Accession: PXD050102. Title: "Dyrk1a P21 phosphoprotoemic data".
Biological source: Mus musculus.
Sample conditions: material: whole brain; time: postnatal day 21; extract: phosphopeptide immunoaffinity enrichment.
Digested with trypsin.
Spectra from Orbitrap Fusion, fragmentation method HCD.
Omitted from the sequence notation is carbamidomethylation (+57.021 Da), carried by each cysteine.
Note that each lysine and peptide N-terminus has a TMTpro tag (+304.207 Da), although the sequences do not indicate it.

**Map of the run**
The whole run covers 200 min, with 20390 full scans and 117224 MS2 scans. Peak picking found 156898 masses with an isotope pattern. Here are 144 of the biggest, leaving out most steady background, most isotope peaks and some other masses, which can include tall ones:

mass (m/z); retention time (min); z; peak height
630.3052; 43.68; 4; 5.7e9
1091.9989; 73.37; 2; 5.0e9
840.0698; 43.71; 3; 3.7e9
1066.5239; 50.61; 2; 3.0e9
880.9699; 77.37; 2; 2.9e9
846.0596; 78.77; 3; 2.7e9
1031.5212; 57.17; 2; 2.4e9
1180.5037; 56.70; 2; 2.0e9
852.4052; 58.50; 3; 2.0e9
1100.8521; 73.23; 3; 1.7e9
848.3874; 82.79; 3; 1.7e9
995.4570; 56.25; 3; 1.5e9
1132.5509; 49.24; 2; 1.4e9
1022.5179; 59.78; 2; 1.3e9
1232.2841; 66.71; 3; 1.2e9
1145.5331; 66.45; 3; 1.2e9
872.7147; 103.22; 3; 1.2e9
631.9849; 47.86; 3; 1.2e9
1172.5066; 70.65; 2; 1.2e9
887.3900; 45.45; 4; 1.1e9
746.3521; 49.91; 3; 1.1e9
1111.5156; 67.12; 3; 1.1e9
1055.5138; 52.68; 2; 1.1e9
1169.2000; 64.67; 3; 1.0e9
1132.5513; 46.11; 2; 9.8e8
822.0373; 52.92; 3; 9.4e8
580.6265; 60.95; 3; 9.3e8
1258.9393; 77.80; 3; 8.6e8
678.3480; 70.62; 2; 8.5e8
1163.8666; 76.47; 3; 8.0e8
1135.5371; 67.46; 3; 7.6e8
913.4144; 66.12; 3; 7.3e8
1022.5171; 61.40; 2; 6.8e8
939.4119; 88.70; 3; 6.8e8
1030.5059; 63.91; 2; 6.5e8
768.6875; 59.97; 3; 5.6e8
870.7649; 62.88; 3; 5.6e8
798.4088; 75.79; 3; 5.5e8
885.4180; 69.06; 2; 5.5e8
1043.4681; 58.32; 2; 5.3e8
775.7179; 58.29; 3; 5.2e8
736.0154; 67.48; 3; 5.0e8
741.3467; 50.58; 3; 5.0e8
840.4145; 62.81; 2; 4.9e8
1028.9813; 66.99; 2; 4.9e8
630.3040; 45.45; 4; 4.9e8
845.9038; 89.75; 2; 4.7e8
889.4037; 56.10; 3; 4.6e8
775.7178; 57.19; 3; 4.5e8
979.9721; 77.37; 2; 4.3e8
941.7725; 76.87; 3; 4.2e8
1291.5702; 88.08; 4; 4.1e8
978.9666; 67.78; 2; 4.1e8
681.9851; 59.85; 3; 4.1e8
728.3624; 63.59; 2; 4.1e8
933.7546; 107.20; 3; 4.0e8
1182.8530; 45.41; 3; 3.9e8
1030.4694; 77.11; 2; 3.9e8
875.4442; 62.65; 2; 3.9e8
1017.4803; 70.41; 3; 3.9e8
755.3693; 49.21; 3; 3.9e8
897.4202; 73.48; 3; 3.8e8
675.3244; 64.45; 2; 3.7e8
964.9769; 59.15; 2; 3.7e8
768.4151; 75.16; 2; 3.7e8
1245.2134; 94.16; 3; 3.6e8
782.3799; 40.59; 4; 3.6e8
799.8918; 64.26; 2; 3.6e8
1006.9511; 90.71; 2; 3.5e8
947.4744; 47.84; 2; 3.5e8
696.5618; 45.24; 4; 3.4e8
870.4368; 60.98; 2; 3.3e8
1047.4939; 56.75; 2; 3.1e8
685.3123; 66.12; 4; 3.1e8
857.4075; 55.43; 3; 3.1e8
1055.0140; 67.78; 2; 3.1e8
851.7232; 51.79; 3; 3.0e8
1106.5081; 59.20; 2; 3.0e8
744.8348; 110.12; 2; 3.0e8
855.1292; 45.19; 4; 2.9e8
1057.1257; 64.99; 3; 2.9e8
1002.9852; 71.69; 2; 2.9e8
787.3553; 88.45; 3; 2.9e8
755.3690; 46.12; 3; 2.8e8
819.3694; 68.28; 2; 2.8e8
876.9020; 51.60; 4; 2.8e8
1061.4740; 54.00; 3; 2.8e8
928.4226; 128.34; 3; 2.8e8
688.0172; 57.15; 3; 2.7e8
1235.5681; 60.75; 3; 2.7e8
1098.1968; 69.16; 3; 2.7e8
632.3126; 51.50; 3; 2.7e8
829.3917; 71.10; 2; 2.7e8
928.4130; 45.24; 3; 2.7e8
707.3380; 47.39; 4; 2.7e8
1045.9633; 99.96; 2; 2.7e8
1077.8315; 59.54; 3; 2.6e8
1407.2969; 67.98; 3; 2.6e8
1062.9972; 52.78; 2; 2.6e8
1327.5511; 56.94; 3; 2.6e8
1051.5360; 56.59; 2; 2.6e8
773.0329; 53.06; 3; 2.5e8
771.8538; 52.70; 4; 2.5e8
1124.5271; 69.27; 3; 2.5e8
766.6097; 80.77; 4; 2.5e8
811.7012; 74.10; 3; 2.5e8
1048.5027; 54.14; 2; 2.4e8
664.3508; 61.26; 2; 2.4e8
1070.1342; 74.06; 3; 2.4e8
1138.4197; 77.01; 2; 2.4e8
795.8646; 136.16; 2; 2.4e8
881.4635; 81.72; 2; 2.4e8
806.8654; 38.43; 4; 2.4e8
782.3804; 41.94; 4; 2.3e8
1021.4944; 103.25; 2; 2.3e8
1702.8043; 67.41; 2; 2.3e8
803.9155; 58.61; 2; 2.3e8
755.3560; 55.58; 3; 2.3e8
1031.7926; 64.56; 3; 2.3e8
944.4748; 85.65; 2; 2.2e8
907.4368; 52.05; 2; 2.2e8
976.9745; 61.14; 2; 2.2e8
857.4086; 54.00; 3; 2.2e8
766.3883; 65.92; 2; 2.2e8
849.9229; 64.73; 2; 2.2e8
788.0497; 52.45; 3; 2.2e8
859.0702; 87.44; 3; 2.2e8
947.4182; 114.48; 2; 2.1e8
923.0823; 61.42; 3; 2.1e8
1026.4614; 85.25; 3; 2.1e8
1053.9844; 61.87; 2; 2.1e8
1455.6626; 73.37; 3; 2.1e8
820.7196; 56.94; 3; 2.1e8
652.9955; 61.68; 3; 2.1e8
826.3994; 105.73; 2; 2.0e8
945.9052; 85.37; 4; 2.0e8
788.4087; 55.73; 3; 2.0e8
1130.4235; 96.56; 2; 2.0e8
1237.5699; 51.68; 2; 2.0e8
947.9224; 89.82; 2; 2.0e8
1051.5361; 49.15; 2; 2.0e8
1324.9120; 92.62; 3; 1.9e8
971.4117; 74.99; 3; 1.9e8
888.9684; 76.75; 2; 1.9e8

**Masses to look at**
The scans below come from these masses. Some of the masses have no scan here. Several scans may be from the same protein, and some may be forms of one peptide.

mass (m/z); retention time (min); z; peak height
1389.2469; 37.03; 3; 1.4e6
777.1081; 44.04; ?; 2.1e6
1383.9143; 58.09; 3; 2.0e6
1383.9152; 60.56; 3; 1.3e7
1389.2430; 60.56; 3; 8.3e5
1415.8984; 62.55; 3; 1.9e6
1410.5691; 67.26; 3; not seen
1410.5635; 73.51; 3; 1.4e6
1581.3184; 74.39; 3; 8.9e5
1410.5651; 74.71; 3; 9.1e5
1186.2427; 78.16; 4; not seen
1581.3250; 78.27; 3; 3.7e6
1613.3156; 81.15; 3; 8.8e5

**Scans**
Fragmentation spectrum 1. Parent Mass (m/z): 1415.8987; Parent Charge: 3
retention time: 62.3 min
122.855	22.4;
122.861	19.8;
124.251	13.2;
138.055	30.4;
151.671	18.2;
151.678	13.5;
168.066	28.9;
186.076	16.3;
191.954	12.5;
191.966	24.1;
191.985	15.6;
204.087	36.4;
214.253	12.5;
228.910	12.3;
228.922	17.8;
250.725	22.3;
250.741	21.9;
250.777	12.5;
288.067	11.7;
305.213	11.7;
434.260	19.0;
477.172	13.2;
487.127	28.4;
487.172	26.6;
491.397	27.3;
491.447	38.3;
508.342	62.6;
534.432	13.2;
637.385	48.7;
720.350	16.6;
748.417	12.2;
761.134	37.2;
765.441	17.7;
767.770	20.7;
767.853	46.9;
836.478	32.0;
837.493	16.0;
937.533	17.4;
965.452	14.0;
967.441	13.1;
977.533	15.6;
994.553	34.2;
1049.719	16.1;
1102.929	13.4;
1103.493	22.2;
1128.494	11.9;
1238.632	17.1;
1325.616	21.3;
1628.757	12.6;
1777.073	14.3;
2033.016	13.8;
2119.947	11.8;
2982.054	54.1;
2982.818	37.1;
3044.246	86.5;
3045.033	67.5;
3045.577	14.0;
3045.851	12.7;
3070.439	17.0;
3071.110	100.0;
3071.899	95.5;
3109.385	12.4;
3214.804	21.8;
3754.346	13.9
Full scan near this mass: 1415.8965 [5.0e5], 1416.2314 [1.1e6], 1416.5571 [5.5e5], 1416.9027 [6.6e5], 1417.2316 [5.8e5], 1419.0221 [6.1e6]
Best hit: EGGGDSSAS[Phospho]S[Phospho]PTEEEQEQGEM[Oxidation]SACSDEGTAQEGK
Assignment confidence: 25%
Not ruled out: EGGGDSSASS[Phospho]PTEEEQEQGEM[Oxidation]SACS[Phospho]DEGTAQEGK [20%]; EGGGDSSASS[Phospho]PTEEEQEQGEM[Oxidation]S[Phospho]ACSDEGTAQEGK [15%]; EGGGDSSASS[Phospho]PT[Phospho]EEEQEQGEM[Oxidation]SACSDEGTAQEGK [5%]; another sequence or form [35%]
These differ only in where the modification sits.
Peaks accounted for (best match):
122.855	22.4 (?);
122.861	19.8 (?);
124.251	13.2 (?);
138.055	30.4 (?);
151.671	18.2 (?);
151.678	13.5 (?);
168.066	28.9 (?);
186.076	16.3 (?);
191.954	12.5 (?);
191.966	24.1 (?);
191.985	15.6 (?);
204.087	36.4 (?);
214.253	12.5 (?);
228.910	12.3 (?);
228.922	17.8 (?);
250.725	22.3 (?);
250.741	21.9 (?);
250.777	12.5 (?);
288.067	11.7 (?);
305.213	11.7 (tag ion);
434.260	19.0 (b1);
477.172	13.2 (?);
487.127	28.4 (?);
487.172	26.6 (?);
491.397	27.3 (?);
491.447	38.3 (?);
508.342	62.6 (y2);
534.432	13.2 (?);
637.385	48.7 (y3);
720.350	16.6 (b5);
748.417	12.2 (y4-NH3);
761.134	37.2 (?);
765.441	17.7 (y4);
767.770	20.7 (?);
767.853	46.9 (?);
836.478	32.0 (y5);
837.493	16.0 (?);
937.533	17.4 (y6);
965.452	14.0 (b8);
967.441	13.1 (?);
977.533	15.6 (y7-NH3);
994.553	34.2 (y7);
1049.719	16.1 (?);
1102.929	13.4 (?);
1103.493	22.2 (?);
1128.494	11.9 (?);
1238.632	17.1 (y9);
1325.616	21.3 (?);
1628.757	12.6 (?);
1777.073	14.3 (?);
2033.016	13.8 (?);
2119.947	11.8 (?);
2982.054	54.1 (?);
2982.818	37.1 (?);
3044.246	86.5 (?);
3045.033	67.5 (?);
3045.577	14.0 (?);
3045.851	12.7 (?);
3070.439	17.0 (?);
3071.110	100.0 (?);
3071.899	95.5 (?);
3109.385	12.4 (?);
3214.804	21.8 (?);
3754.346	13.9 (?)

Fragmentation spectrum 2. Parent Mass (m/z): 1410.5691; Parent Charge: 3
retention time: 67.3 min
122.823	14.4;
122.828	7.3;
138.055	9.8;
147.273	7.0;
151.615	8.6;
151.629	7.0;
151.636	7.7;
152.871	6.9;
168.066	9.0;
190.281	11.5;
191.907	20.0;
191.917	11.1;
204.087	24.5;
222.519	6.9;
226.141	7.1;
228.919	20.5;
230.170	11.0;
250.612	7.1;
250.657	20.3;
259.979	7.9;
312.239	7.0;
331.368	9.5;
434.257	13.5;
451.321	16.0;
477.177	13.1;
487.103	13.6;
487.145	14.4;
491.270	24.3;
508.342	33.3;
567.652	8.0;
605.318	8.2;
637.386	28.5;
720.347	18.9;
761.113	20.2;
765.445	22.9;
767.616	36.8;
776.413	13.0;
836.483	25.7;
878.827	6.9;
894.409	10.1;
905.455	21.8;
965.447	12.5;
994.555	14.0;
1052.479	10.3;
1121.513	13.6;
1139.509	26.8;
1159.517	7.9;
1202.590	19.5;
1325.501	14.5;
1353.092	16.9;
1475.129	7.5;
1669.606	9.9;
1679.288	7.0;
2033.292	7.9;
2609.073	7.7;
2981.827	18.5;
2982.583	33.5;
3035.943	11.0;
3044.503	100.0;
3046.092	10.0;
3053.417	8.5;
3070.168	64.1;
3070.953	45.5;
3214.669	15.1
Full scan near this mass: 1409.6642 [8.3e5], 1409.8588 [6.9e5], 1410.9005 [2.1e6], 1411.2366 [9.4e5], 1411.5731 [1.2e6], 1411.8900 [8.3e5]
Best hit: EGGGDSSASSPTEEEQEQGEMS[Phospho]ACS[Phospho]DEGTAQEGK
Assignment confidence: 30%
Not ruled out: EGGGDSSASSPT[Phospho]EEEQEQGEMSACS[Phospho]DEGTAQEGK [25%]; EGGGDSSASSPT[Phospho]EEEQEQGEMS[Phospho]ACSDEGTAQEGK [15%]; EGGGDSSASS[Phospho]PTEEEQEQGEMSACS[Phospho]DEGTAQEGK [10%]; another sequence or form [20%]
These differ only in where the modification sits.
Peaks accounted for (best match):
122.823	14.4 (?);
122.828	7.3 (?);
138.055	9.8 (?);
147.273	7.0 (?);
151.615	8.6 (?);
151.629	7.0 (?);
151.636	7.7 (?);
152.871	6.9 (?);
168.066	9.0 (?);
190.281	11.5 (?);
191.907	20.0 (?);
191.917	11.1 (?);
204.087	24.5 (?);
222.519	6.9 (?);
226.141	7.1 (?);
228.919	20.5 (?);
230.170	11.0 (?);
250.612	7.1 (?);
250.657	20.3 (?);
259.979	7.9 (?);
312.239	7.0 (?);
331.368	9.5 (?);
434.257	13.5 (b1);
451.321	16.0 (y1);
477.177	13.1 (?);
487.103	13.6 (?);
487.145	14.4 (?);
491.270	24.3 (b2);
508.342	33.3 (y2);
567.652	8.0 (?);
605.318	8.2 (b4);
637.386	28.5 (y3);
720.347	18.9 (b5);
761.113	20.2 (?);
765.445	22.9 (y4);
767.616	36.8 (?);
776.413	13.0 (?);
836.483	25.7 (y5);
878.827	6.9 (?);
894.409	10.1 (b7);
905.455	21.8 (?);
965.447	12.5 (b8);
994.555	14.0 (y7);
1052.479	10.3 (b9);
1121.513	13.6 (b10-H2O);
1139.509	26.8 (b10);
1159.517	7.9 (?);
1202.590	19.5 (?);
1325.501	14.5 (?);
1353.092	16.9 (?);
1475.129	7.5 (?);
1669.606	9.9 (?);
1679.288	7.0 (?);
2033.292	7.9 (?);
2609.073	7.7 (?);
2981.827	18.5 (?);
2982.583	33.5 (?);
3035.943	11.0 (?);
3044.503	100.0 (?);
3046.092	10.0 (?);
3053.417	8.5 (?);
3070.168	64.1 (?);
3070.953	45.5 (?);
3214.669	15.1 (?)

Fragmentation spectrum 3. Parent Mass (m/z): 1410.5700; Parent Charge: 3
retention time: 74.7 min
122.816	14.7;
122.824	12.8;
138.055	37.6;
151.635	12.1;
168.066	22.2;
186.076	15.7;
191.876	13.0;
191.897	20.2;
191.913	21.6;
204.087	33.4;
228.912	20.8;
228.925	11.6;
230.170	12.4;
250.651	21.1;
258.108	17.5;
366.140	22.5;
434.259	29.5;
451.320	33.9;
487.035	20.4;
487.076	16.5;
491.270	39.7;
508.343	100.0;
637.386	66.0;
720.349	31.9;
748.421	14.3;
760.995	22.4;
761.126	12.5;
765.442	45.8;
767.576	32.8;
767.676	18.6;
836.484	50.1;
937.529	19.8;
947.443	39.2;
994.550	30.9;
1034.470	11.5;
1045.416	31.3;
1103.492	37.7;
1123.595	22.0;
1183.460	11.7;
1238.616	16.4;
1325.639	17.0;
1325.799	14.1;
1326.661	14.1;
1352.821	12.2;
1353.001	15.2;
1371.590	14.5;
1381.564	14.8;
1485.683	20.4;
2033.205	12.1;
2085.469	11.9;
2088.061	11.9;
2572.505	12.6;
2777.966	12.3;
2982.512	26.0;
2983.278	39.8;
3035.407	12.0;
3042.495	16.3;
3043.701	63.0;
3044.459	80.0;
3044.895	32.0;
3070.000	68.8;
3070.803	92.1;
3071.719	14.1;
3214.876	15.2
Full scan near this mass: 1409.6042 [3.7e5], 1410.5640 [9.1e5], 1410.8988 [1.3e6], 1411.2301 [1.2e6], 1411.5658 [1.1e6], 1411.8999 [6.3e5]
Best hit: EGGGDS[Phospho]SASS[Phospho]PTEEEQEQGEMSACSDEGTAQEGK
Assignment confidence: 55%
Not ruled out: EGGGDSS[Phospho]ASS[Phospho]PTEEEQEQGEMSACSDEGTAQEGK [25%]; another sequence or form [20%]
These differ only in where the modification sits.
Peaks accounted for (best match):
122.816	14.7 (?);
122.824	12.8 (?);
138.055	37.6 (?);
151.635	12.1 (?);
168.066	22.2 (?);
186.076	15.7 (?);
191.876	13.0 (?);
191.897	20.2 (?);
191.913	21.6 (?);
204.087	33.4 (?);
228.912	20.8 (?);
228.925	11.6 (?);
230.170	12.4 (?);
250.651	21.1 (?);
258.108	17.5 (?);
366.140	22.5 (?);
434.259	29.5 (b1);
451.320	33.9 (y1);
487.035	20.4 (?);
487.076	16.5 (?);
491.270	39.7 (?);
508.343	100.0 (y2);
637.386	66.0 (y3);
720.349	31.9 (b5);
748.421	14.3 (y4-NH3);
760.995	22.4 (?);
761.126	12.5 (?);
765.442	45.8 (y4);
767.576	32.8 (?);
767.676	18.6 (?);
836.484	50.1 (y5);
937.529	19.8 (y6);
947.443	39.2 (b8-H3PO4);
994.550	30.9 (y7);
1034.470	11.5 (b9-H3PO4);
1045.416	31.3 (b8);
1103.492	37.7 (?);
1123.595	22.0 (y8);
1183.460	11.7 (?);
1238.616	16.4 (y9);
1325.639	17.0 (y10);
1325.799	14.1 (?);
1326.661	14.1 (?);
1352.821	12.2 (?);
1353.001	15.2 (?);
1371.590	14.5 (?);
1381.564	14.8 (?);
1485.683	20.4 (y11);
2033.205	12.1 (?);
2085.469	11.9 (?);
2088.061	11.9 (?);
2572.505	12.6 (?);
2777.966	12.3 (?);
2982.512	26.0 (?);
2983.278	39.8 (?);
3035.407	12.0 (?);
3042.495	16.3 (?);
3043.701	63.0 (?);
3044.459	80.0 (?);
3044.895	32.0 (?);
3070.000	68.8 (?);
3070.803	92.1 (?);
3071.719	14.1 (?);
3214.876	15.2 (?)

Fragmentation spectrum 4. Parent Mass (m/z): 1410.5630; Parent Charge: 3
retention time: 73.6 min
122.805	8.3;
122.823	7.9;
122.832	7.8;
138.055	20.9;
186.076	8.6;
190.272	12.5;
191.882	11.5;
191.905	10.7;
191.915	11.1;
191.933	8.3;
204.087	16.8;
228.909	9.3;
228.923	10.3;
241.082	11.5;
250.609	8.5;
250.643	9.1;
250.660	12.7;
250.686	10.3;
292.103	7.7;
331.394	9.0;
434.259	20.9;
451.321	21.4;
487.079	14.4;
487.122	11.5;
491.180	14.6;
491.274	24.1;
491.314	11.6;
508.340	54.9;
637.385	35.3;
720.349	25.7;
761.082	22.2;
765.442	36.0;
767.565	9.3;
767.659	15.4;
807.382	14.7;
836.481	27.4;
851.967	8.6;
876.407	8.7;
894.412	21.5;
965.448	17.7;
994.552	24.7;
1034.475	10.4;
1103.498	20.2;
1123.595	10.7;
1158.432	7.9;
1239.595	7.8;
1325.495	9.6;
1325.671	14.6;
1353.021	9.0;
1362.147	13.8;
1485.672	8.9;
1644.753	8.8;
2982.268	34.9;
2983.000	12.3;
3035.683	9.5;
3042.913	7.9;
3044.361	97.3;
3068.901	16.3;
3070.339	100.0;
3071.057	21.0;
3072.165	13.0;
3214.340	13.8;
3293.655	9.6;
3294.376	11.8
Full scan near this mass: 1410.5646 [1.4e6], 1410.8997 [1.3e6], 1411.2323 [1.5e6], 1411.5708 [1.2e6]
Best hit: EGGGDSSAS[Phospho]S[Phospho]PTEEEQEQGEMSACSDEGTAQEGK
Assignment confidence: 50%
Not ruled out: EGGGDSSASS[Phospho]PTEEEQEQGEMS[Phospho]ACSDEGTAQEGK [20%]; EGGGDSSASS[Phospho]PT[Phospho]EEEQEQGEMSACSDEGTAQEGK [10%]; EGGGDSSAS[Phospho]SPTEEEQEQGEMS[Phospho]ACSDEGTAQEGK [5%]; another sequence or form [15%]
These differ only in where the modification sits.
Peaks accounted for (best match):
122.805	8.3 (?);
122.823	7.9 (?);
122.832	7.8 (?);
138.055	20.9 (?);
186.076	8.6 (?);
190.272	12.5 (?);
191.882	11.5 (?);
191.905	10.7 (?);
191.915	11.1 (?);
191.933	8.3 (?);
204.087	16.8 (?);
228.909	9.3 (?);
228.923	10.3 (?);
241.082	11.5 (?);
250.609	8.5 (?);
250.643	9.1 (?);
250.660	12.7 (?);
250.686	10.3 (?);
292.103	7.7 (?);
331.394	9.0 (?);
434.259	20.9 (b1);
451.321	21.4 (y1);
487.079	14.4 (?);
487.122	11.5 (?);
491.180	14.6 (?);
491.274	24.1 (b2);
491.314	11.6 (y2-NH3);
508.340	54.9 (y2);
637.385	35.3 (y3);
720.349	25.7 (b5);
761.082	22.2 (?);
765.442	36.0 (y4);
767.565	9.3 (?);
767.659	15.4 (?);
807.382	14.7 (b6);
836.481	27.4 (y5);
851.967	8.6 (?);
876.407	8.7 (b7-H2O);
894.412	21.5 (b7);
965.448	17.7 (b8);
994.552	24.7 (y7);
1034.475	10.4 (b9-H3PO4);
1103.498	20.2 (?);
1123.595	10.7 (y8);
1158.432	7.9 (?);
1239.595	7.8 (?);
1325.495	9.6 (?);
1325.671	14.6 (?);
1353.021	9.0 (?);
1362.147	13.8 (?);
1485.672	8.9 (y11);
1644.753	8.8 (?);
2982.268	34.9 (?);
2983.000	12.3 (?);
3035.683	9.5 (?);
3042.913	7.9 (?);
3044.361	97.3 (?);
3068.901	16.3 (?);
3070.339	100.0 (?);
3071.057	21.0 (?);
3072.165	13.0 (?);
3214.340	13.8 (?);
3293.655	9.6 (?);
3294.376	11.8 (?)

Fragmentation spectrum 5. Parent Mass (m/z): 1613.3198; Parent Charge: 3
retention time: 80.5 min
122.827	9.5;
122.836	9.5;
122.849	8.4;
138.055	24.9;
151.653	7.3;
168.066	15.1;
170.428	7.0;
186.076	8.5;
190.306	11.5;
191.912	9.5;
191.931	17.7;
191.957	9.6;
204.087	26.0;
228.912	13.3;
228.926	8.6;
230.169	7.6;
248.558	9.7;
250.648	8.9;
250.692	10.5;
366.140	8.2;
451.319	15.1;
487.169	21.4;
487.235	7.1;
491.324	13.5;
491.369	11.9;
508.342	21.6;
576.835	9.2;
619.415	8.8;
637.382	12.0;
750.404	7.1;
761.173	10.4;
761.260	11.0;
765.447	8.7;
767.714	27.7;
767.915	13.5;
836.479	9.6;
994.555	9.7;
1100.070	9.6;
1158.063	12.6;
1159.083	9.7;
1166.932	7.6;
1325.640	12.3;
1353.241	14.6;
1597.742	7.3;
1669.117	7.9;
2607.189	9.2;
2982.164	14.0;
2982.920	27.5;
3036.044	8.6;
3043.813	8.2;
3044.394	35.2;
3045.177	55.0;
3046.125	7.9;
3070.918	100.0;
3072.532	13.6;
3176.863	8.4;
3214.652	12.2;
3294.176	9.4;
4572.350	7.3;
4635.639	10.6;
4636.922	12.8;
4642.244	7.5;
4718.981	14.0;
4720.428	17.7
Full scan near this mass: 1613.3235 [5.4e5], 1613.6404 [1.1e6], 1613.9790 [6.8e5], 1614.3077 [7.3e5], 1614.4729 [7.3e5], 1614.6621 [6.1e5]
Best hit: KEGGGDSS[Phospho]AS[Phospho]S[Phospho]PTEEEQEQGEM[Oxidation]S[Phospho]ACSDEGTAQEGK
Assignment confidence: 10%
Not ruled out: KEGGGDS[Phospho]SAS[Phospho]S[Phospho]PTEEEQEQGEM[Oxidation]S[Phospho]ACSDEGTAQEGK [10%]; KEGGGDS[Phospho]S[Phospho]ASS[Phospho]PTEEEQEQGEM[Oxidation]S[Phospho]ACSDEGTAQEGK [5%]; KEGGGDS[Phospho]S[Phospho]AS[Phospho]S[Phospho]PTEEEQEQGEM[Oxidation]SACSDEGTAQEGK [5%]; another sequence or form [70%]
These differ only in where the modification sits.
Peaks accounted for (best match):
122.827	9.5 (?);
122.836	9.5 (?);
122.849	8.4 (?);
138.055	24.9 (?);
151.653	7.3 (?);
168.066	15.1 (?);
170.428	7.0 (?);
186.076	8.5 (?);
190.306	11.5 (?);
191.912	9.5 (?);
191.931	17.7 (?);
191.957	9.6 (?);
204.087	26.0 (?);
228.912	13.3 (?);
228.926	8.6 (?);
230.169	7.6 (?);
248.558	9.7 (?);
250.648	8.9 (?);
250.692	10.5 (?);
366.140	8.2 (?);
451.319	15.1 (y1);
487.169	21.4 (?);
487.235	7.1 (?);
491.324	13.5 (y2-NH3);
491.369	11.9 (?);
508.342	21.6 (y2);
576.835	9.2 (b6²⁺);
619.415	8.8 (?);
637.382	12.0 (y3);
750.404	7.1 (?);
761.173	10.4 (?);
761.260	11.0 (?);
765.447	8.7 (y4);
767.714	27.7 (?);
767.915	13.5 (?);
836.479	9.6 (y5);
994.555	9.7 (y7);
1100.070	9.6 (?);
1158.063	12.6 (?);
1159.083	9.7 (?);
1166.932	7.6 (?);
1325.640	12.3 (y10);
1353.241	14.6 (?);
1597.742	7.3 (?);
1669.117	7.9 (?);
2607.189	9.2 (?);
2982.164	14.0 (?);
2982.920	27.5 (?);
3036.044	8.6 (?);
3043.813	8.2 (?);
3044.394	35.2 (?);
3045.177	55.0 (?);
3046.125	7.9 (?);
3070.918	100.0 (?);
3072.532	13.6 (?);
3176.863	8.4 (?);
3214.652	12.2 (?);
3294.176	9.4 (?);
4572.350	7.3 (?);
4635.639	10.6 (?);
4636.922	12.8 (?);
4642.244	7.5 (?);
4718.981	14.0 (?);
4720.428	17.7 (?)

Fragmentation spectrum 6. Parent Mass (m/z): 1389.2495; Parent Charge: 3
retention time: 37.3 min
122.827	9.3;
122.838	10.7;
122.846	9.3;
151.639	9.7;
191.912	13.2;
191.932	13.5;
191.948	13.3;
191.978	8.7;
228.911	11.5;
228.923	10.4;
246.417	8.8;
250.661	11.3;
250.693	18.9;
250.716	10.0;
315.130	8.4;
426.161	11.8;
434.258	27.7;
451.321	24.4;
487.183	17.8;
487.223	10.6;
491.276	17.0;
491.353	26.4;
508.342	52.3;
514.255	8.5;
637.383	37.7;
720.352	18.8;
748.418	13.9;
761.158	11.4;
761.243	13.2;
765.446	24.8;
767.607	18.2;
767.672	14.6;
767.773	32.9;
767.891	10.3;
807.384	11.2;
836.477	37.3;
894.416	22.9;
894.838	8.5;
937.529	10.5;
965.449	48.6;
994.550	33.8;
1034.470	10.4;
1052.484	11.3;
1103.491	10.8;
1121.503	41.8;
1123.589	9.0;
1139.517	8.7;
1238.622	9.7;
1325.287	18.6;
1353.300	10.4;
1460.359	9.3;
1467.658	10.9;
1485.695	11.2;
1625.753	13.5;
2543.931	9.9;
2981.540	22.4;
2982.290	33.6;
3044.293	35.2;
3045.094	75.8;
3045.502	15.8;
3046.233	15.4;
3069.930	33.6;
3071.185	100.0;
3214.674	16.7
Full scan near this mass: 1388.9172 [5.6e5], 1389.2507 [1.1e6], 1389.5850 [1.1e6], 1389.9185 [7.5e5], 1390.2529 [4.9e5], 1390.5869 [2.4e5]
Best hit: EGGGDSSASSPTEEEQEQGEM[Oxidation]S[Phospho]ACSDEGTAQEGK
Assignment confidence: 45%
Not ruled out: EGGGDSSASSPTEEEQEQGEM[Oxidation]SACS[Phospho]DEGTAQEGK [35%]; EGGGDSSASSPT[Phospho]EEEQEQGEM[Oxidation]SACSDEGTAQEGK [15%]; EGGGDSSASS[Phospho]PTEEEQEQGEM[Oxidation]SACSDEGTAQEGK [5%]
These differ only in where the modification sits.
Peaks accounted for (best match):
122.827	9.3 (?);
122.838	10.7 (?);
122.846	9.3 (?);
151.639	9.7 (?);
191.912	13.2 (?);
191.932	13.5 (?);
191.948	13.3 (?);
191.978	8.7 (?);
228.911	11.5 (?);
228.923	10.4 (?);
246.417	8.8 (?);
250.661	11.3 (?);
250.693	18.9 (?);
250.716	10.0 (?);
315.130	8.4 (internal EQG);
426.161	11.8 (?);
434.258	27.7 (b1);
451.321	24.4 (y1);
487.183	17.8 (?);
487.223	10.6 (?);
491.276	17.0 (b2);
491.353	26.4 (?);
508.342	52.3 (y2);
514.255	8.5 (?);
637.383	37.7 (y3);
720.352	18.8 (b5);
748.418	13.9 (y4-NH3);
761.158	11.4 (?);
761.243	13.2 (?);
765.446	24.8 (y4);
767.607	18.2 (?);
767.672	14.6 (?);
767.773	32.9 (?);
767.891	10.3 (?);
807.384	11.2 (b6);
836.477	37.3 (y5);
894.416	22.9 (b7);
894.838	8.5 (?);
937.529	10.5 (y6);
965.449	48.6 (b8);
994.550	33.8 (y7);
1034.470	10.4 (b9-H2O);
1052.484	11.3 (b9);
1103.491	10.8 (?);
1121.503	41.8 (b10-H2O);
1123.589	9.0 (y8);
1139.517	8.7 (b10);
1238.622	9.7 (y9);
1325.287	18.6 (?);
1353.300	10.4 (?);
1460.359	9.3 (?);
1467.658	10.9 (y11-H2O);
1485.695	11.2 (y11);
1625.753	13.5 (y13-H3PO4);
2543.931	9.9 (?);
2981.540	22.4 (?);
2982.290	33.6 (?);
3044.293	35.2 (?);
3045.094	75.8 (?);
3045.502	15.8 (?);
3046.233	15.4 (?);
3069.930	33.6 (?);
3071.185	100.0 (?);
3214.674	16.7 (?)

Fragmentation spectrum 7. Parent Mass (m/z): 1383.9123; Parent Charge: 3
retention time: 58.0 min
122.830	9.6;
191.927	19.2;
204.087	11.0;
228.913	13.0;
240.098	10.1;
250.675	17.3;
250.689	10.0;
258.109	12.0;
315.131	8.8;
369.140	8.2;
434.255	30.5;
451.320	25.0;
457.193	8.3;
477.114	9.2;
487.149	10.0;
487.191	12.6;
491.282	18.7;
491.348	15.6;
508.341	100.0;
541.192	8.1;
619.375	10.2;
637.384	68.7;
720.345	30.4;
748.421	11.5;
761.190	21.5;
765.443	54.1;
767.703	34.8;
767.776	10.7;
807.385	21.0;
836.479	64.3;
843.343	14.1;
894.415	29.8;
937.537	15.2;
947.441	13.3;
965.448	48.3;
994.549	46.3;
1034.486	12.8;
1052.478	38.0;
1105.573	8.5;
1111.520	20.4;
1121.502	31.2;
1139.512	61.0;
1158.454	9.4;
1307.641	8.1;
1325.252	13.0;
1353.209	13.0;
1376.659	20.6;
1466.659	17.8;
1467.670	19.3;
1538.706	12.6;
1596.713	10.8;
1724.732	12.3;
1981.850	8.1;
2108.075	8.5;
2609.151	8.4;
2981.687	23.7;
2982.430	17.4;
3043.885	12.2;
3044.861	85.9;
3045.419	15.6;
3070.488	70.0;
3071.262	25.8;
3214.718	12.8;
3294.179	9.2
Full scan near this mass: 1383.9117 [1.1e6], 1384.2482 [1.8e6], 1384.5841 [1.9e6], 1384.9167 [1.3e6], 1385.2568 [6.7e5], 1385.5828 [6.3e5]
Best hit: EGGGDSSASSPTEEEQEQGEMSACS[Phospho]DEGTAQEGK
Assignment confidence: 99%
Peaks accounted for:
122.830	9.6 (?);
191.927	19.2 (?);
204.087	11.0 (?);
228.913	13.0 (?);
240.098	10.1 (internal EQ-H2O);
250.675	17.3 (?);
250.689	10.0 (?);
258.109	12.0 (internal EQ);
315.131	8.8 (internal EQG);
369.140	8.2 (?);
434.255	30.5 (b1);
451.320	25.0 (y1);
457.193	8.3 (internal PTEE);
477.114	9.2 (?);
487.149	10.0 (?);
487.191	12.6 (?);
491.282	18.7 (b2);
491.348	15.6 (?);
508.341	100.0 (y2);
541.192	8.1 (?);
619.375	10.2 (y3-H2O);
637.384	68.7 (y3);
720.345	30.4 (b5);
748.421	11.5 (y4-NH3);
761.190	21.5 (?);
765.443	54.1 (y4);
767.703	34.8 (?);
767.776	10.7 (?);
807.385	21.0 (b6);
836.479	64.3 (y5);
843.343	14.1 (?);
894.415	29.8 (b7);
937.537	15.2 (y6);
947.441	13.3 (b8-H2O);
965.448	48.3 (b8);
994.549	46.3 (y7);
1034.486	12.8 (b9-H2O);
1052.478	38.0 (b9);
1105.573	8.5 (y8-H2O);
1111.520	20.4 (a10);
1121.502	31.2 (b10-H2O);
1139.512	61.0 (b10);
1158.454	9.4 (?);
1307.641	8.1 (y10-H3PO4);
1325.252	13.0 (?);
1353.209	13.0 (?);
1376.659	20.6 (?);
1466.659	17.8 (b13);
1467.670	19.3 (y11-H3PO4);
1538.706	12.6 (y12-H3PO4);
1596.713	10.8 (?);
1724.732	12.3 (b15);
1981.850	8.1 (b17);
2108.075	8.5 (?);
2609.151	8.4 (?);
2981.687	23.7 (?);
2982.430	17.4 (?);
3043.885	12.2 (?);
3044.861	85.9 (?);
3045.419	15.6 (?);
3070.488	70.0 (?);
3071.262	25.8 (?);
3214.718	12.8 (?);
3294.179	9.2 (?)

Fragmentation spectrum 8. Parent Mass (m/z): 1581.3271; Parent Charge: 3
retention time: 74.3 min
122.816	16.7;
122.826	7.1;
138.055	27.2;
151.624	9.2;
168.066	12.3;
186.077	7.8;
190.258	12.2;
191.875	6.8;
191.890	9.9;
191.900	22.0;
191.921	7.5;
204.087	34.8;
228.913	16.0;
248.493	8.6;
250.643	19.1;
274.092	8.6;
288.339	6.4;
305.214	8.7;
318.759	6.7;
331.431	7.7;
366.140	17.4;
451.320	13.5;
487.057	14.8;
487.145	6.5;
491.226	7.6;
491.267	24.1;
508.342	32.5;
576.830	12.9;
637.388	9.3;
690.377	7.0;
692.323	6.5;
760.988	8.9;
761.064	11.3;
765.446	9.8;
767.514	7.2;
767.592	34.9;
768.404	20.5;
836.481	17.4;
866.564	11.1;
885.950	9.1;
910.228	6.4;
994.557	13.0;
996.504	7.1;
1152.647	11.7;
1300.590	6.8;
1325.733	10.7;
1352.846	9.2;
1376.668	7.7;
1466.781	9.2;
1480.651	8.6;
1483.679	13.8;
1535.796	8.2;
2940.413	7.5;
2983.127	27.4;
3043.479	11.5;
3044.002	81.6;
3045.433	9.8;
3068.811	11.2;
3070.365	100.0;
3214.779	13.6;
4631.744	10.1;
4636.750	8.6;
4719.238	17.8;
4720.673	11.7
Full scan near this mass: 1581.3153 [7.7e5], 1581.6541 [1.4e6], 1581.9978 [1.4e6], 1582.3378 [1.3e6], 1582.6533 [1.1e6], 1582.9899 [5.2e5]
Best hit: KEGGGDSS[Phospho]ASS[Phospho]PTEEEQEQGEMSACS[Phospho]DEGTAQEGK
Assignment confidence: 15%
Not ruled out: KEGGGDS[Phospho]SASS[Phospho]PTEEEQEQGEMSACS[Phospho]DEGTAQEGK [15%]; KEGGGDSS[Phospho]ASS[Phospho]PTEEEQEQGEMS[Phospho]ACSDEGTAQEGK [15%]; KEGGGDS[Phospho]SASS[Phospho]PTEEEQEQGEMS[Phospho]ACSDEGTAQEGK [15%]; another sequence or form [40%]
These differ only in where the modification sits.
Peaks accounted for (best match):
122.816	16.7 (?);
122.826	7.1 (?);
138.055	27.2 (?);
151.624	9.2 (?);
168.066	12.3 (?);
186.077	7.8 (?);
190.258	12.2 (?);
191.875	6.8 (?);
191.890	9.9 (?);
191.900	22.0 (?);
191.921	7.5 (?);
204.087	34.8 (?);
228.913	16.0 (?);
248.493	8.6 (?);
250.643	19.1 (?);
274.092	8.6 (?);
288.339	6.4 (?);
305.214	8.7 (tag ion);
318.759	6.7 (?);
331.431	7.7 (?);
366.140	17.4 (?);
451.320	13.5 (y1);
487.057	14.8 (?);
487.145	6.5 (?);
491.226	7.6 (?);
491.267	24.1 (?);
508.342	32.5 (y2);
576.830	12.9 (b6²⁺);
637.388	9.3 (y3);
690.377	7.0 (b9-H3PO4²⁺);
692.323	6.5 (?);
760.988	8.9 (?);
761.064	11.3 (?);
765.446	9.8 (y4);
767.514	7.2 (?);
767.592	34.9 (?);
768.404	20.5 (?);
836.481	17.4 (y5);
866.564	11.1 (b2);
885.950	9.1 (?);
910.228	6.4 (?);
994.557	13.0 (y7);
996.504	7.1 (?);
1152.647	11.7 (b6);
1300.590	6.8 (?);
1325.733	10.7 (?);
1352.846	9.2 (?);
1376.668	7.7 (?);
1466.781	9.2 (b10-H3PO4);
1480.651	8.6 (?);
1483.679	13.8 (?);
1535.796	8.2 (?);
2940.413	7.5 (?);
2983.127	27.4 (?);
3043.479	11.5 (?);
3044.002	81.6 (?);
3045.433	9.8 (?);
3068.811	11.2 (?);
3070.365	100.0 (?);
3214.779	13.6 (?);
4631.744	10.1 (?);
4636.750	8.6 (?);
4719.238	17.8 (?);
4720.673	11.7 (?)

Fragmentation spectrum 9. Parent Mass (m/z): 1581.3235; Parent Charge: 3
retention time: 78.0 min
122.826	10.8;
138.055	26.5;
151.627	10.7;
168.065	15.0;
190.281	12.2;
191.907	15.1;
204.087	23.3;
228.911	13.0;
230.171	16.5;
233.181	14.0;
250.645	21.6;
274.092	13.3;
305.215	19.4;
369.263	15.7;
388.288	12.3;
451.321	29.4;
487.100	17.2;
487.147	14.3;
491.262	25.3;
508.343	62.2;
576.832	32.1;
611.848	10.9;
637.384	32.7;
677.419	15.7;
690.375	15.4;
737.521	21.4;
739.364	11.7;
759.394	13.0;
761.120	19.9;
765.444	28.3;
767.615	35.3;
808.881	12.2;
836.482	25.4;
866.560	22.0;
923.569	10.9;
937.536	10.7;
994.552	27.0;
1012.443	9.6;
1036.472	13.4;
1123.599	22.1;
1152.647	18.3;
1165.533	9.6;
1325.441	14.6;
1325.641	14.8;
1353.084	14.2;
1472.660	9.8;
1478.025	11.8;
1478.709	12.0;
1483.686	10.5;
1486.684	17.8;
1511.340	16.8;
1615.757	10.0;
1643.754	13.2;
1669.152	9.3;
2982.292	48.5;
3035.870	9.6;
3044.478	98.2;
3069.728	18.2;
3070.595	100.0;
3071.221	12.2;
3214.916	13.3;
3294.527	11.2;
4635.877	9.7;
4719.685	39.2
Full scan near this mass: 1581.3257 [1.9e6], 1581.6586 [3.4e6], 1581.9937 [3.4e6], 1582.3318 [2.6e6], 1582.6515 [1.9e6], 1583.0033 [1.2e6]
Best hit: KEGGGDS[Phospho]SAS[Phospho]S[Phospho]PTEEEQEQGEMSACSDEGTAQEGK
Assignment confidence: 20%
Not ruled out: KEGGGDSS[Phospho]AS[Phospho]S[Phospho]PTEEEQEQGEMSACSDEGTAQEGK [20%]; KEGGGDS[Phospho]SASS[Phospho]PT[Phospho]EEEQEQGEMSACSDEGTAQEGK [15%]; KEGGGDSS[Phospho]ASS[Phospho]PT[Phospho]EEEQEQGEMSACSDEGTAQEGK [15%]; another sequence or form [30%]
These differ only in where the modification sits.
Peaks accounted for (best match):
122.826	10.8 (?);
138.055	26.5 (?);
151.627	10.7 (?);
168.065	15.0 (?);
190.281	12.2 (?);
191.907	15.1 (?);
204.087	23.3 (?);
228.911	13.0 (?);
230.171	16.5 (?);
233.181	14.0 (?);
250.645	21.6 (?);
274.092	13.3 (?);
305.215	19.4 (tag ion);
369.263	15.7 (b1²⁺);
388.288	12.3 (?);
451.321	29.4 (y1);
487.100	17.2 (?);
487.147	14.3 (?);
491.262	25.3 (?);
508.343	62.2 (y2);
576.832	32.1 (b6²⁺);
611.848	10.9 (?);
637.384	32.7 (y3);
677.419	15.7 (?);
690.375	15.4 (b9-H3PO4²⁺);
737.521	21.4 (b1);
739.364	11.7 (b9²⁺);
759.394	13.0 (?);
761.120	19.9 (?);
765.444	28.3 (y4);
767.615	35.3 (?);
808.881	12.2 (?);
836.482	25.4 (y5);
866.560	22.0 (b2);
923.569	10.9 (?);
937.536	10.7 (y6);
994.552	27.0 (y7);
1012.443	9.6 (?);
1036.472	13.4 (?);
1123.599	22.1 (y8);
1152.647	18.3 (b6);
1165.533	9.6 (?);
1325.441	14.6 (?);
1325.641	14.8 (?);
1353.084	14.2 (?);
1472.660	9.8 (?);
1478.025	11.8 (?);
1478.709	12.0 (?);
1483.686	10.5 (?);
1486.684	17.8 (?);
1511.340	16.8 (?);
1615.757	10.0 (?);
1643.754	13.2 (y13);
1669.152	9.3 (?);
2982.292	48.5 (?);
3035.870	9.6 (?);
3044.478	98.2 (?);
3069.728	18.2 (?);
3070.595	100.0 (?);
3071.221	12.2 (?);
3214.916	13.3 (?);
3294.527	11.2 (?);
4635.877	9.7 (?);
4719.685	39.2 (?)

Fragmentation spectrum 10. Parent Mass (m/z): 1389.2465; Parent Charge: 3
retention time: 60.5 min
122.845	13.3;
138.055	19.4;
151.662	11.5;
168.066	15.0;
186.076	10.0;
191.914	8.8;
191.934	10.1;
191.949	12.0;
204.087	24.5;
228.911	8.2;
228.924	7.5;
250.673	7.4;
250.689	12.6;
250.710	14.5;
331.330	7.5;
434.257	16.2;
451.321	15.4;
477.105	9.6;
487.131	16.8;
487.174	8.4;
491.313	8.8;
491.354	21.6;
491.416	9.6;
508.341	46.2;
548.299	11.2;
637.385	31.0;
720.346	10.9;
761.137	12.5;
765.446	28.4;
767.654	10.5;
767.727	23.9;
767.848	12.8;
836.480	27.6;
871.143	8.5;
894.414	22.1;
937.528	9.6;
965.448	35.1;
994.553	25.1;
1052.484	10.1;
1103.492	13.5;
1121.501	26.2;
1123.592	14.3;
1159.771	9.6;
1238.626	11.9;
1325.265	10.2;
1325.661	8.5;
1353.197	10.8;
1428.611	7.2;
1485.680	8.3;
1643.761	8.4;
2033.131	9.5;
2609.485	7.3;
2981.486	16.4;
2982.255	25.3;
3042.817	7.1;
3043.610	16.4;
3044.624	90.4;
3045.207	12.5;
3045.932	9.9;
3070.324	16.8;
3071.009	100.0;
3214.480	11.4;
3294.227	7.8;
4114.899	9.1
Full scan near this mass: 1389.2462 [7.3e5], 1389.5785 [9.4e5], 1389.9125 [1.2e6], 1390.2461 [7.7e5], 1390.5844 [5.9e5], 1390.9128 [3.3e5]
Against scan 7, this peptide measures about 16.00 Da heavier. Shared peaks include that scan's b9, y1, y2, y3, y4, y5, y6 and y7.
Best hit: EGGGDSSASS[Phospho]PTEEEQEQGEM[Oxidation]SACSDEGTAQEGK
Assignment confidence: 90%
Peaks accounted for:
122.845	13.3 (?);
138.055	19.4 (?);
151.662	11.5 (?);
168.066	15.0 (?);
186.076	10.0 (?);
191.914	8.8 (?);
191.934	10.1 (?);
191.949	12.0 (?);
204.087	24.5 (?);
228.911	8.2 (?);
228.924	7.5 (?);
250.673	7.4 (?);
250.689	12.6 (?);
250.710	14.5 (?);
331.330	7.5 (?);
434.257	16.2 (b1);
451.321	15.4 (y1);
477.105	9.6 (?);
487.131	16.8 (?);
487.174	8.4 (?);
491.313	8.8 (y2-NH3);
491.354	21.6 (?);
491.416	9.6 (?);
508.341	46.2 (y2);
548.299	11.2 (b3);
637.385	31.0 (y3);
720.346	10.9 (b5);
761.137	12.5 (?);
765.446	28.4 (y4);
767.654	10.5 (?);
767.727	23.9 (?);
767.848	12.8 (?);
836.480	27.6 (y5);
871.143	8.5 (?);
894.414	22.1 (b7);
937.528	9.6 (y6);
965.448	35.1 (b8);
994.553	25.1 (y7);
1052.484	10.1 (b9);
1103.492	13.5 (?);
1121.501	26.2 (b10-H3PO4);
1123.592	14.3 (y8);
1159.771	9.6 (?);
1238.626	11.9 (y9);
1325.265	10.2 (?);
1325.661	8.5 (y10);
1353.197	10.8 (?);
1428.611	7.2 (?);
1485.680	8.3 (y11);
1643.761	8.4 (y13);
2033.131	9.5 (?);
2609.485	7.3 (?);
2981.486	16.4 (?);
2982.255	25.3 (?);
3042.817	7.1 (?);
3043.610	16.4 (?);
3044.624	90.4 (?);
3045.207	12.5 (?);
3045.932	9.9 (?);
3070.324	16.8 (?);
3071.009	100.0 (?);
3214.480	11.4 (?);
3294.227	7.8 (?);
4114.899	9.1 (?)

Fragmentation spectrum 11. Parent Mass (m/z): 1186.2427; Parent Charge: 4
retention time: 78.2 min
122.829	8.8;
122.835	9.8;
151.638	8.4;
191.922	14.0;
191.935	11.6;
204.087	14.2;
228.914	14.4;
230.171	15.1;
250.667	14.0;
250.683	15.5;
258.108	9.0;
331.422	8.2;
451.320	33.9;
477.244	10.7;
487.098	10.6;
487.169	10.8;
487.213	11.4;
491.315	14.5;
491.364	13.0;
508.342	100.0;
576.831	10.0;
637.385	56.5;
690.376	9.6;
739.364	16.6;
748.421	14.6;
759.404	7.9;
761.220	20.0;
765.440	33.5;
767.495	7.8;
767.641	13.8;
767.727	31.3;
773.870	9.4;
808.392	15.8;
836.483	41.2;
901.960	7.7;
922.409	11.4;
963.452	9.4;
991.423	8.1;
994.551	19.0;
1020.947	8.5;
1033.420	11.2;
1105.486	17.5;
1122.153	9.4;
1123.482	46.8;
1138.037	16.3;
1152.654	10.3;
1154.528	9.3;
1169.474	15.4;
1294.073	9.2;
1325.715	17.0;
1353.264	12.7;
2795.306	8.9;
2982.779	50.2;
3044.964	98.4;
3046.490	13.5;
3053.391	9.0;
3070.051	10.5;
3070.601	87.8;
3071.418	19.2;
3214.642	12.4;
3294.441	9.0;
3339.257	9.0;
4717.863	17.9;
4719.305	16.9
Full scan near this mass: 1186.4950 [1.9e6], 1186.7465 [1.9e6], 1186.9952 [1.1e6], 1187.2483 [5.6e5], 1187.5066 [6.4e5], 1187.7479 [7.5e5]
Best hit: KEGGGDS[Phospho]SAS[Phospho]S[Phospho]PTEEEQEQGEMSACSDEGTAQEGK
Assignment confidence: 40%
Not ruled out: KEGGGDSS[Phospho]AS[Phospho]S[Phospho]PTEEEQEQGEMSACSDEGTAQEGK [25%]; KEGGGDS[Phospho]SAS[Phospho]SPT[Phospho]EEEQEQGEMSACSDEGTAQEGK [5%]; another sequence or form [30%]
These differ only in where the modification sits.
Peaks accounted for (best match):
122.829	8.8 (?);
122.835	9.8 (?);
151.638	8.4 (?);
191.922	14.0 (?);
191.935	11.6 (?);
204.087	14.2 (?);
228.914	14.4 (?);
230.171	15.1 (?);
250.667	14.0 (?);
250.683	15.5 (?);
258.108	9.0 (?);
331.422	8.2 (?);
451.320	33.9 (y1);
477.244	10.7 (?);
487.098	10.6 (?);
487.169	10.8 (?);
487.213	11.4 (?);
491.315	14.5 (y2-NH3);
491.364	13.0 (?);
508.342	100.0 (y2);
576.831	10.0 (b6²⁺);
637.385	56.5 (y3);
690.376	9.6 (b9-H3PO4²⁺);
739.364	16.6 (b9²⁺);
748.421	14.6 (y4-NH3);
759.404	7.9 (?);
761.220	20.0 (?);
765.440	33.5 (y4);
767.495	7.8 (?);
767.641	13.8 (?);
767.727	31.3 (?);
773.870	9.4 (b10-H3PO4²⁺);
808.392	15.8 (?);
836.483	41.2 (y5);
901.960	7.7 (?);
922.409	11.4 (?);
963.452	9.4 (?);
991.423	8.1 (?);
994.551	19.0 (y7);
1020.947	8.5 (b14-H3PO4²⁺);
1033.420	11.2 (?);
1105.486	17.5 (?);
1122.153	9.4 (?);
1123.482	46.8 (?);
1138.037	16.3 (?);
1152.654	10.3 (b6);
1154.528	9.3 (?);
1169.474	15.4 (?);
1294.073	9.2 (?);
1325.715	17.0 (?);
1353.264	12.7 (?);
2795.306	8.9 (?);
2982.779	50.2 (?);
3044.964	98.4 (?);
3046.490	13.5 (?);
3053.391	9.0 (?);
3070.051	10.5 (?);
3070.601	87.8 (?);
3071.418	19.2 (?);
3214.642	12.4 (?);
3294.441	9.0 (?);
3339.257	9.0 (?);
4717.863	17.9 (?);
4719.305	16.9 (?)

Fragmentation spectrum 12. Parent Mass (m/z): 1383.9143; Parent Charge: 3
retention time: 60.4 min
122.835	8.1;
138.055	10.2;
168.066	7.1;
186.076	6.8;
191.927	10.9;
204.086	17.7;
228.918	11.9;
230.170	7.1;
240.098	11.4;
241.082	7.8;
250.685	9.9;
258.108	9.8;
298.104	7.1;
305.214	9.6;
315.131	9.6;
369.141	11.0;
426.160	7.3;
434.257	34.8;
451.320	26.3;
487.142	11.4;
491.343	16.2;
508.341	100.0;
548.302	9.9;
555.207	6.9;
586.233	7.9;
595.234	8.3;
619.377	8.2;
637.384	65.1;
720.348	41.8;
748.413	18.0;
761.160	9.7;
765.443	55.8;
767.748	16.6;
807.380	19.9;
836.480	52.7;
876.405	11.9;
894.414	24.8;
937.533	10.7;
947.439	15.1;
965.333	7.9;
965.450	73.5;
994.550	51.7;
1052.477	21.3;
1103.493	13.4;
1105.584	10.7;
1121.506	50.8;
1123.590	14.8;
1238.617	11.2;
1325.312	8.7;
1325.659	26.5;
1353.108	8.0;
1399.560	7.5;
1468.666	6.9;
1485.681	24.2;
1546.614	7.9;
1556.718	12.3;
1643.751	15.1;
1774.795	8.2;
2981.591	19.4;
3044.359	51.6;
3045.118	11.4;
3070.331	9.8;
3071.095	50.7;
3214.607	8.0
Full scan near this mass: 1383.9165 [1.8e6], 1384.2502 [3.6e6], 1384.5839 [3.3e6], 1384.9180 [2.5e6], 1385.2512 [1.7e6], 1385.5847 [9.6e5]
Same precursor as scan 7, but 2 min later. A modification may sit on another residue here, which would move the fragments between the two sites. Recurring here: scan 7's b9, y1, y2, y3, y4, y5, y6 and y7.
Best hit: EGGGDSSASS[Phospho]PTEEEQEQGEMSACSDEGTAQEGK
Assignment confidence: 95%
Peaks accounted for:
122.835	8.1 (?);
138.055	10.2 (?);
168.066	7.1 (?);
186.076	6.8 (?);
191.927	10.9 (?);
204.086	17.7 (?);
228.918	11.9 (?);
230.170	7.1 (?);
240.098	11.4 (internal EQ-H2O);
241.082	7.8 (?);
250.685	9.9 (?);
258.108	9.8 (internal EQ);
298.104	7.1 (?);
305.214	9.6 (tag ion);
315.131	9.6 (internal EQG);
369.141	11.0 (?);
426.160	7.3 (?);
434.257	34.8 (b1);
451.320	26.3 (y1);
487.142	11.4 (?);
491.343	16.2 (?);
508.341	100.0 (y2);
548.302	9.9 (b3);
555.207	6.9 (?);
586.233	7.9 (internal PTEEE);
595.234	8.3 (?);
619.377	8.2 (y3-H2O);
637.384	65.1 (y3);
720.348	41.8 (b5);
748.413	18.0 (y4-NH3);
761.160	9.7 (?);
765.443	55.8 (y4);
767.748	16.6 (?);
807.380	19.9 (b6);
836.480	52.7 (y5);
876.405	11.9 (b7-H2O);
894.414	24.8 (b7);
937.533	10.7 (y6);
947.439	15.1 (b8-H2O);
965.333	7.9 (?);
965.450	73.5 (b8);
994.550	51.7 (y7);
1052.477	21.3 (b9);
1103.493	13.4 (?);
1105.584	10.7 (y8-H2O);
1121.506	50.8 (b10-H3PO4);
1123.590	14.8 (y8);
1238.617	11.2 (y9);
1325.312	8.7 (?);
1325.659	26.5 (y10);
1353.108	8.0 (?);
1399.560	7.5 (b12-H2O);
1468.666	6.9 (y11-NH3);
1485.681	24.2 (y11);
1546.614	7.9 (b13);
1556.718	12.3 (y12);
1643.751	15.1 (y13);
1774.795	8.2 (y14);
2981.591	19.4 (?);
3044.359	51.6 (?);
3045.118	11.4 (?);
3070.331	9.8 (?);
3071.095	50.7 (?);
3214.607	8.0 (?)

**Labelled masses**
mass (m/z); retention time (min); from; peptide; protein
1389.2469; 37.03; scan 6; EGGGDSSASSPTEEEQEQGEM[Oxidation]S[Phospho]ACSDEGTAQEGK (site uncertain); Marcksl1
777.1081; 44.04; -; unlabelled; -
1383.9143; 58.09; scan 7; EGGGDSSASSPTEEEQEQGEMSACS[Phospho]DEGTAQEGK; Marcksl1
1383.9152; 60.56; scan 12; EGGGDSSASS[Phospho]PTEEEQEQGEMSACSDEGTAQEGK; Marcksl1
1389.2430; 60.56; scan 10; EGGGDSSASS[Phospho]PTEEEQEQGEM[Oxidation]SACSDEGTAQEGK; Marcksl1
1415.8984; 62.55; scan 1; EGGGDSSAS[Phospho]S[Phospho]PTEEEQEQGEM[Oxidation]SACSDEGTAQEGK (only a guess); Marcksl1, if the peptide is right
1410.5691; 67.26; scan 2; EGGGDSSASSPTEEEQEQGEMS[Phospho]ACS[Phospho]DEGTAQEGK (only a guess); Marcksl1, if the peptide is right
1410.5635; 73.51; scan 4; EGGGDSSAS[Phospho]S[Phospho]PTEEEQEQGEMSACSDEGTAQEGK (site uncertain); Marcksl1
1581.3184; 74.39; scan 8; KEGGGDSS[Phospho]ASS[Phospho]PTEEEQEQGEMSACS[Phospho]DEGTAQEGK (only a guess); Marcksl1, if the peptide is right
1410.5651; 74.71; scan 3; EGGGDS[Phospho]SASS[Phospho]PTEEEQEQGEMSACSDEGTAQEGK (uncertain); Marcksl1, if the peptide is right
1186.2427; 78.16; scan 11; KEGGGDS[Phospho]SAS[Phospho]S[Phospho]PTEEEQEQGEMSACSDEGTAQEGK (only a guess); Marcksl1, if the peptide is right
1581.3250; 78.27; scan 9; KEGGGDS[Phospho]SAS[Phospho]S[Phospho]PTEEEQEQGEMSACSDEGTAQEGK (only a guess); Marcksl1, if the peptide is right
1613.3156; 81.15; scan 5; KEGGGDSS[Phospho]AS[Phospho]S[Phospho]PTEEEQEQGEM[Oxidation]S[Phospho]ACSDEGTAQEGK (only a guess); Marcksl1, if the peptide is right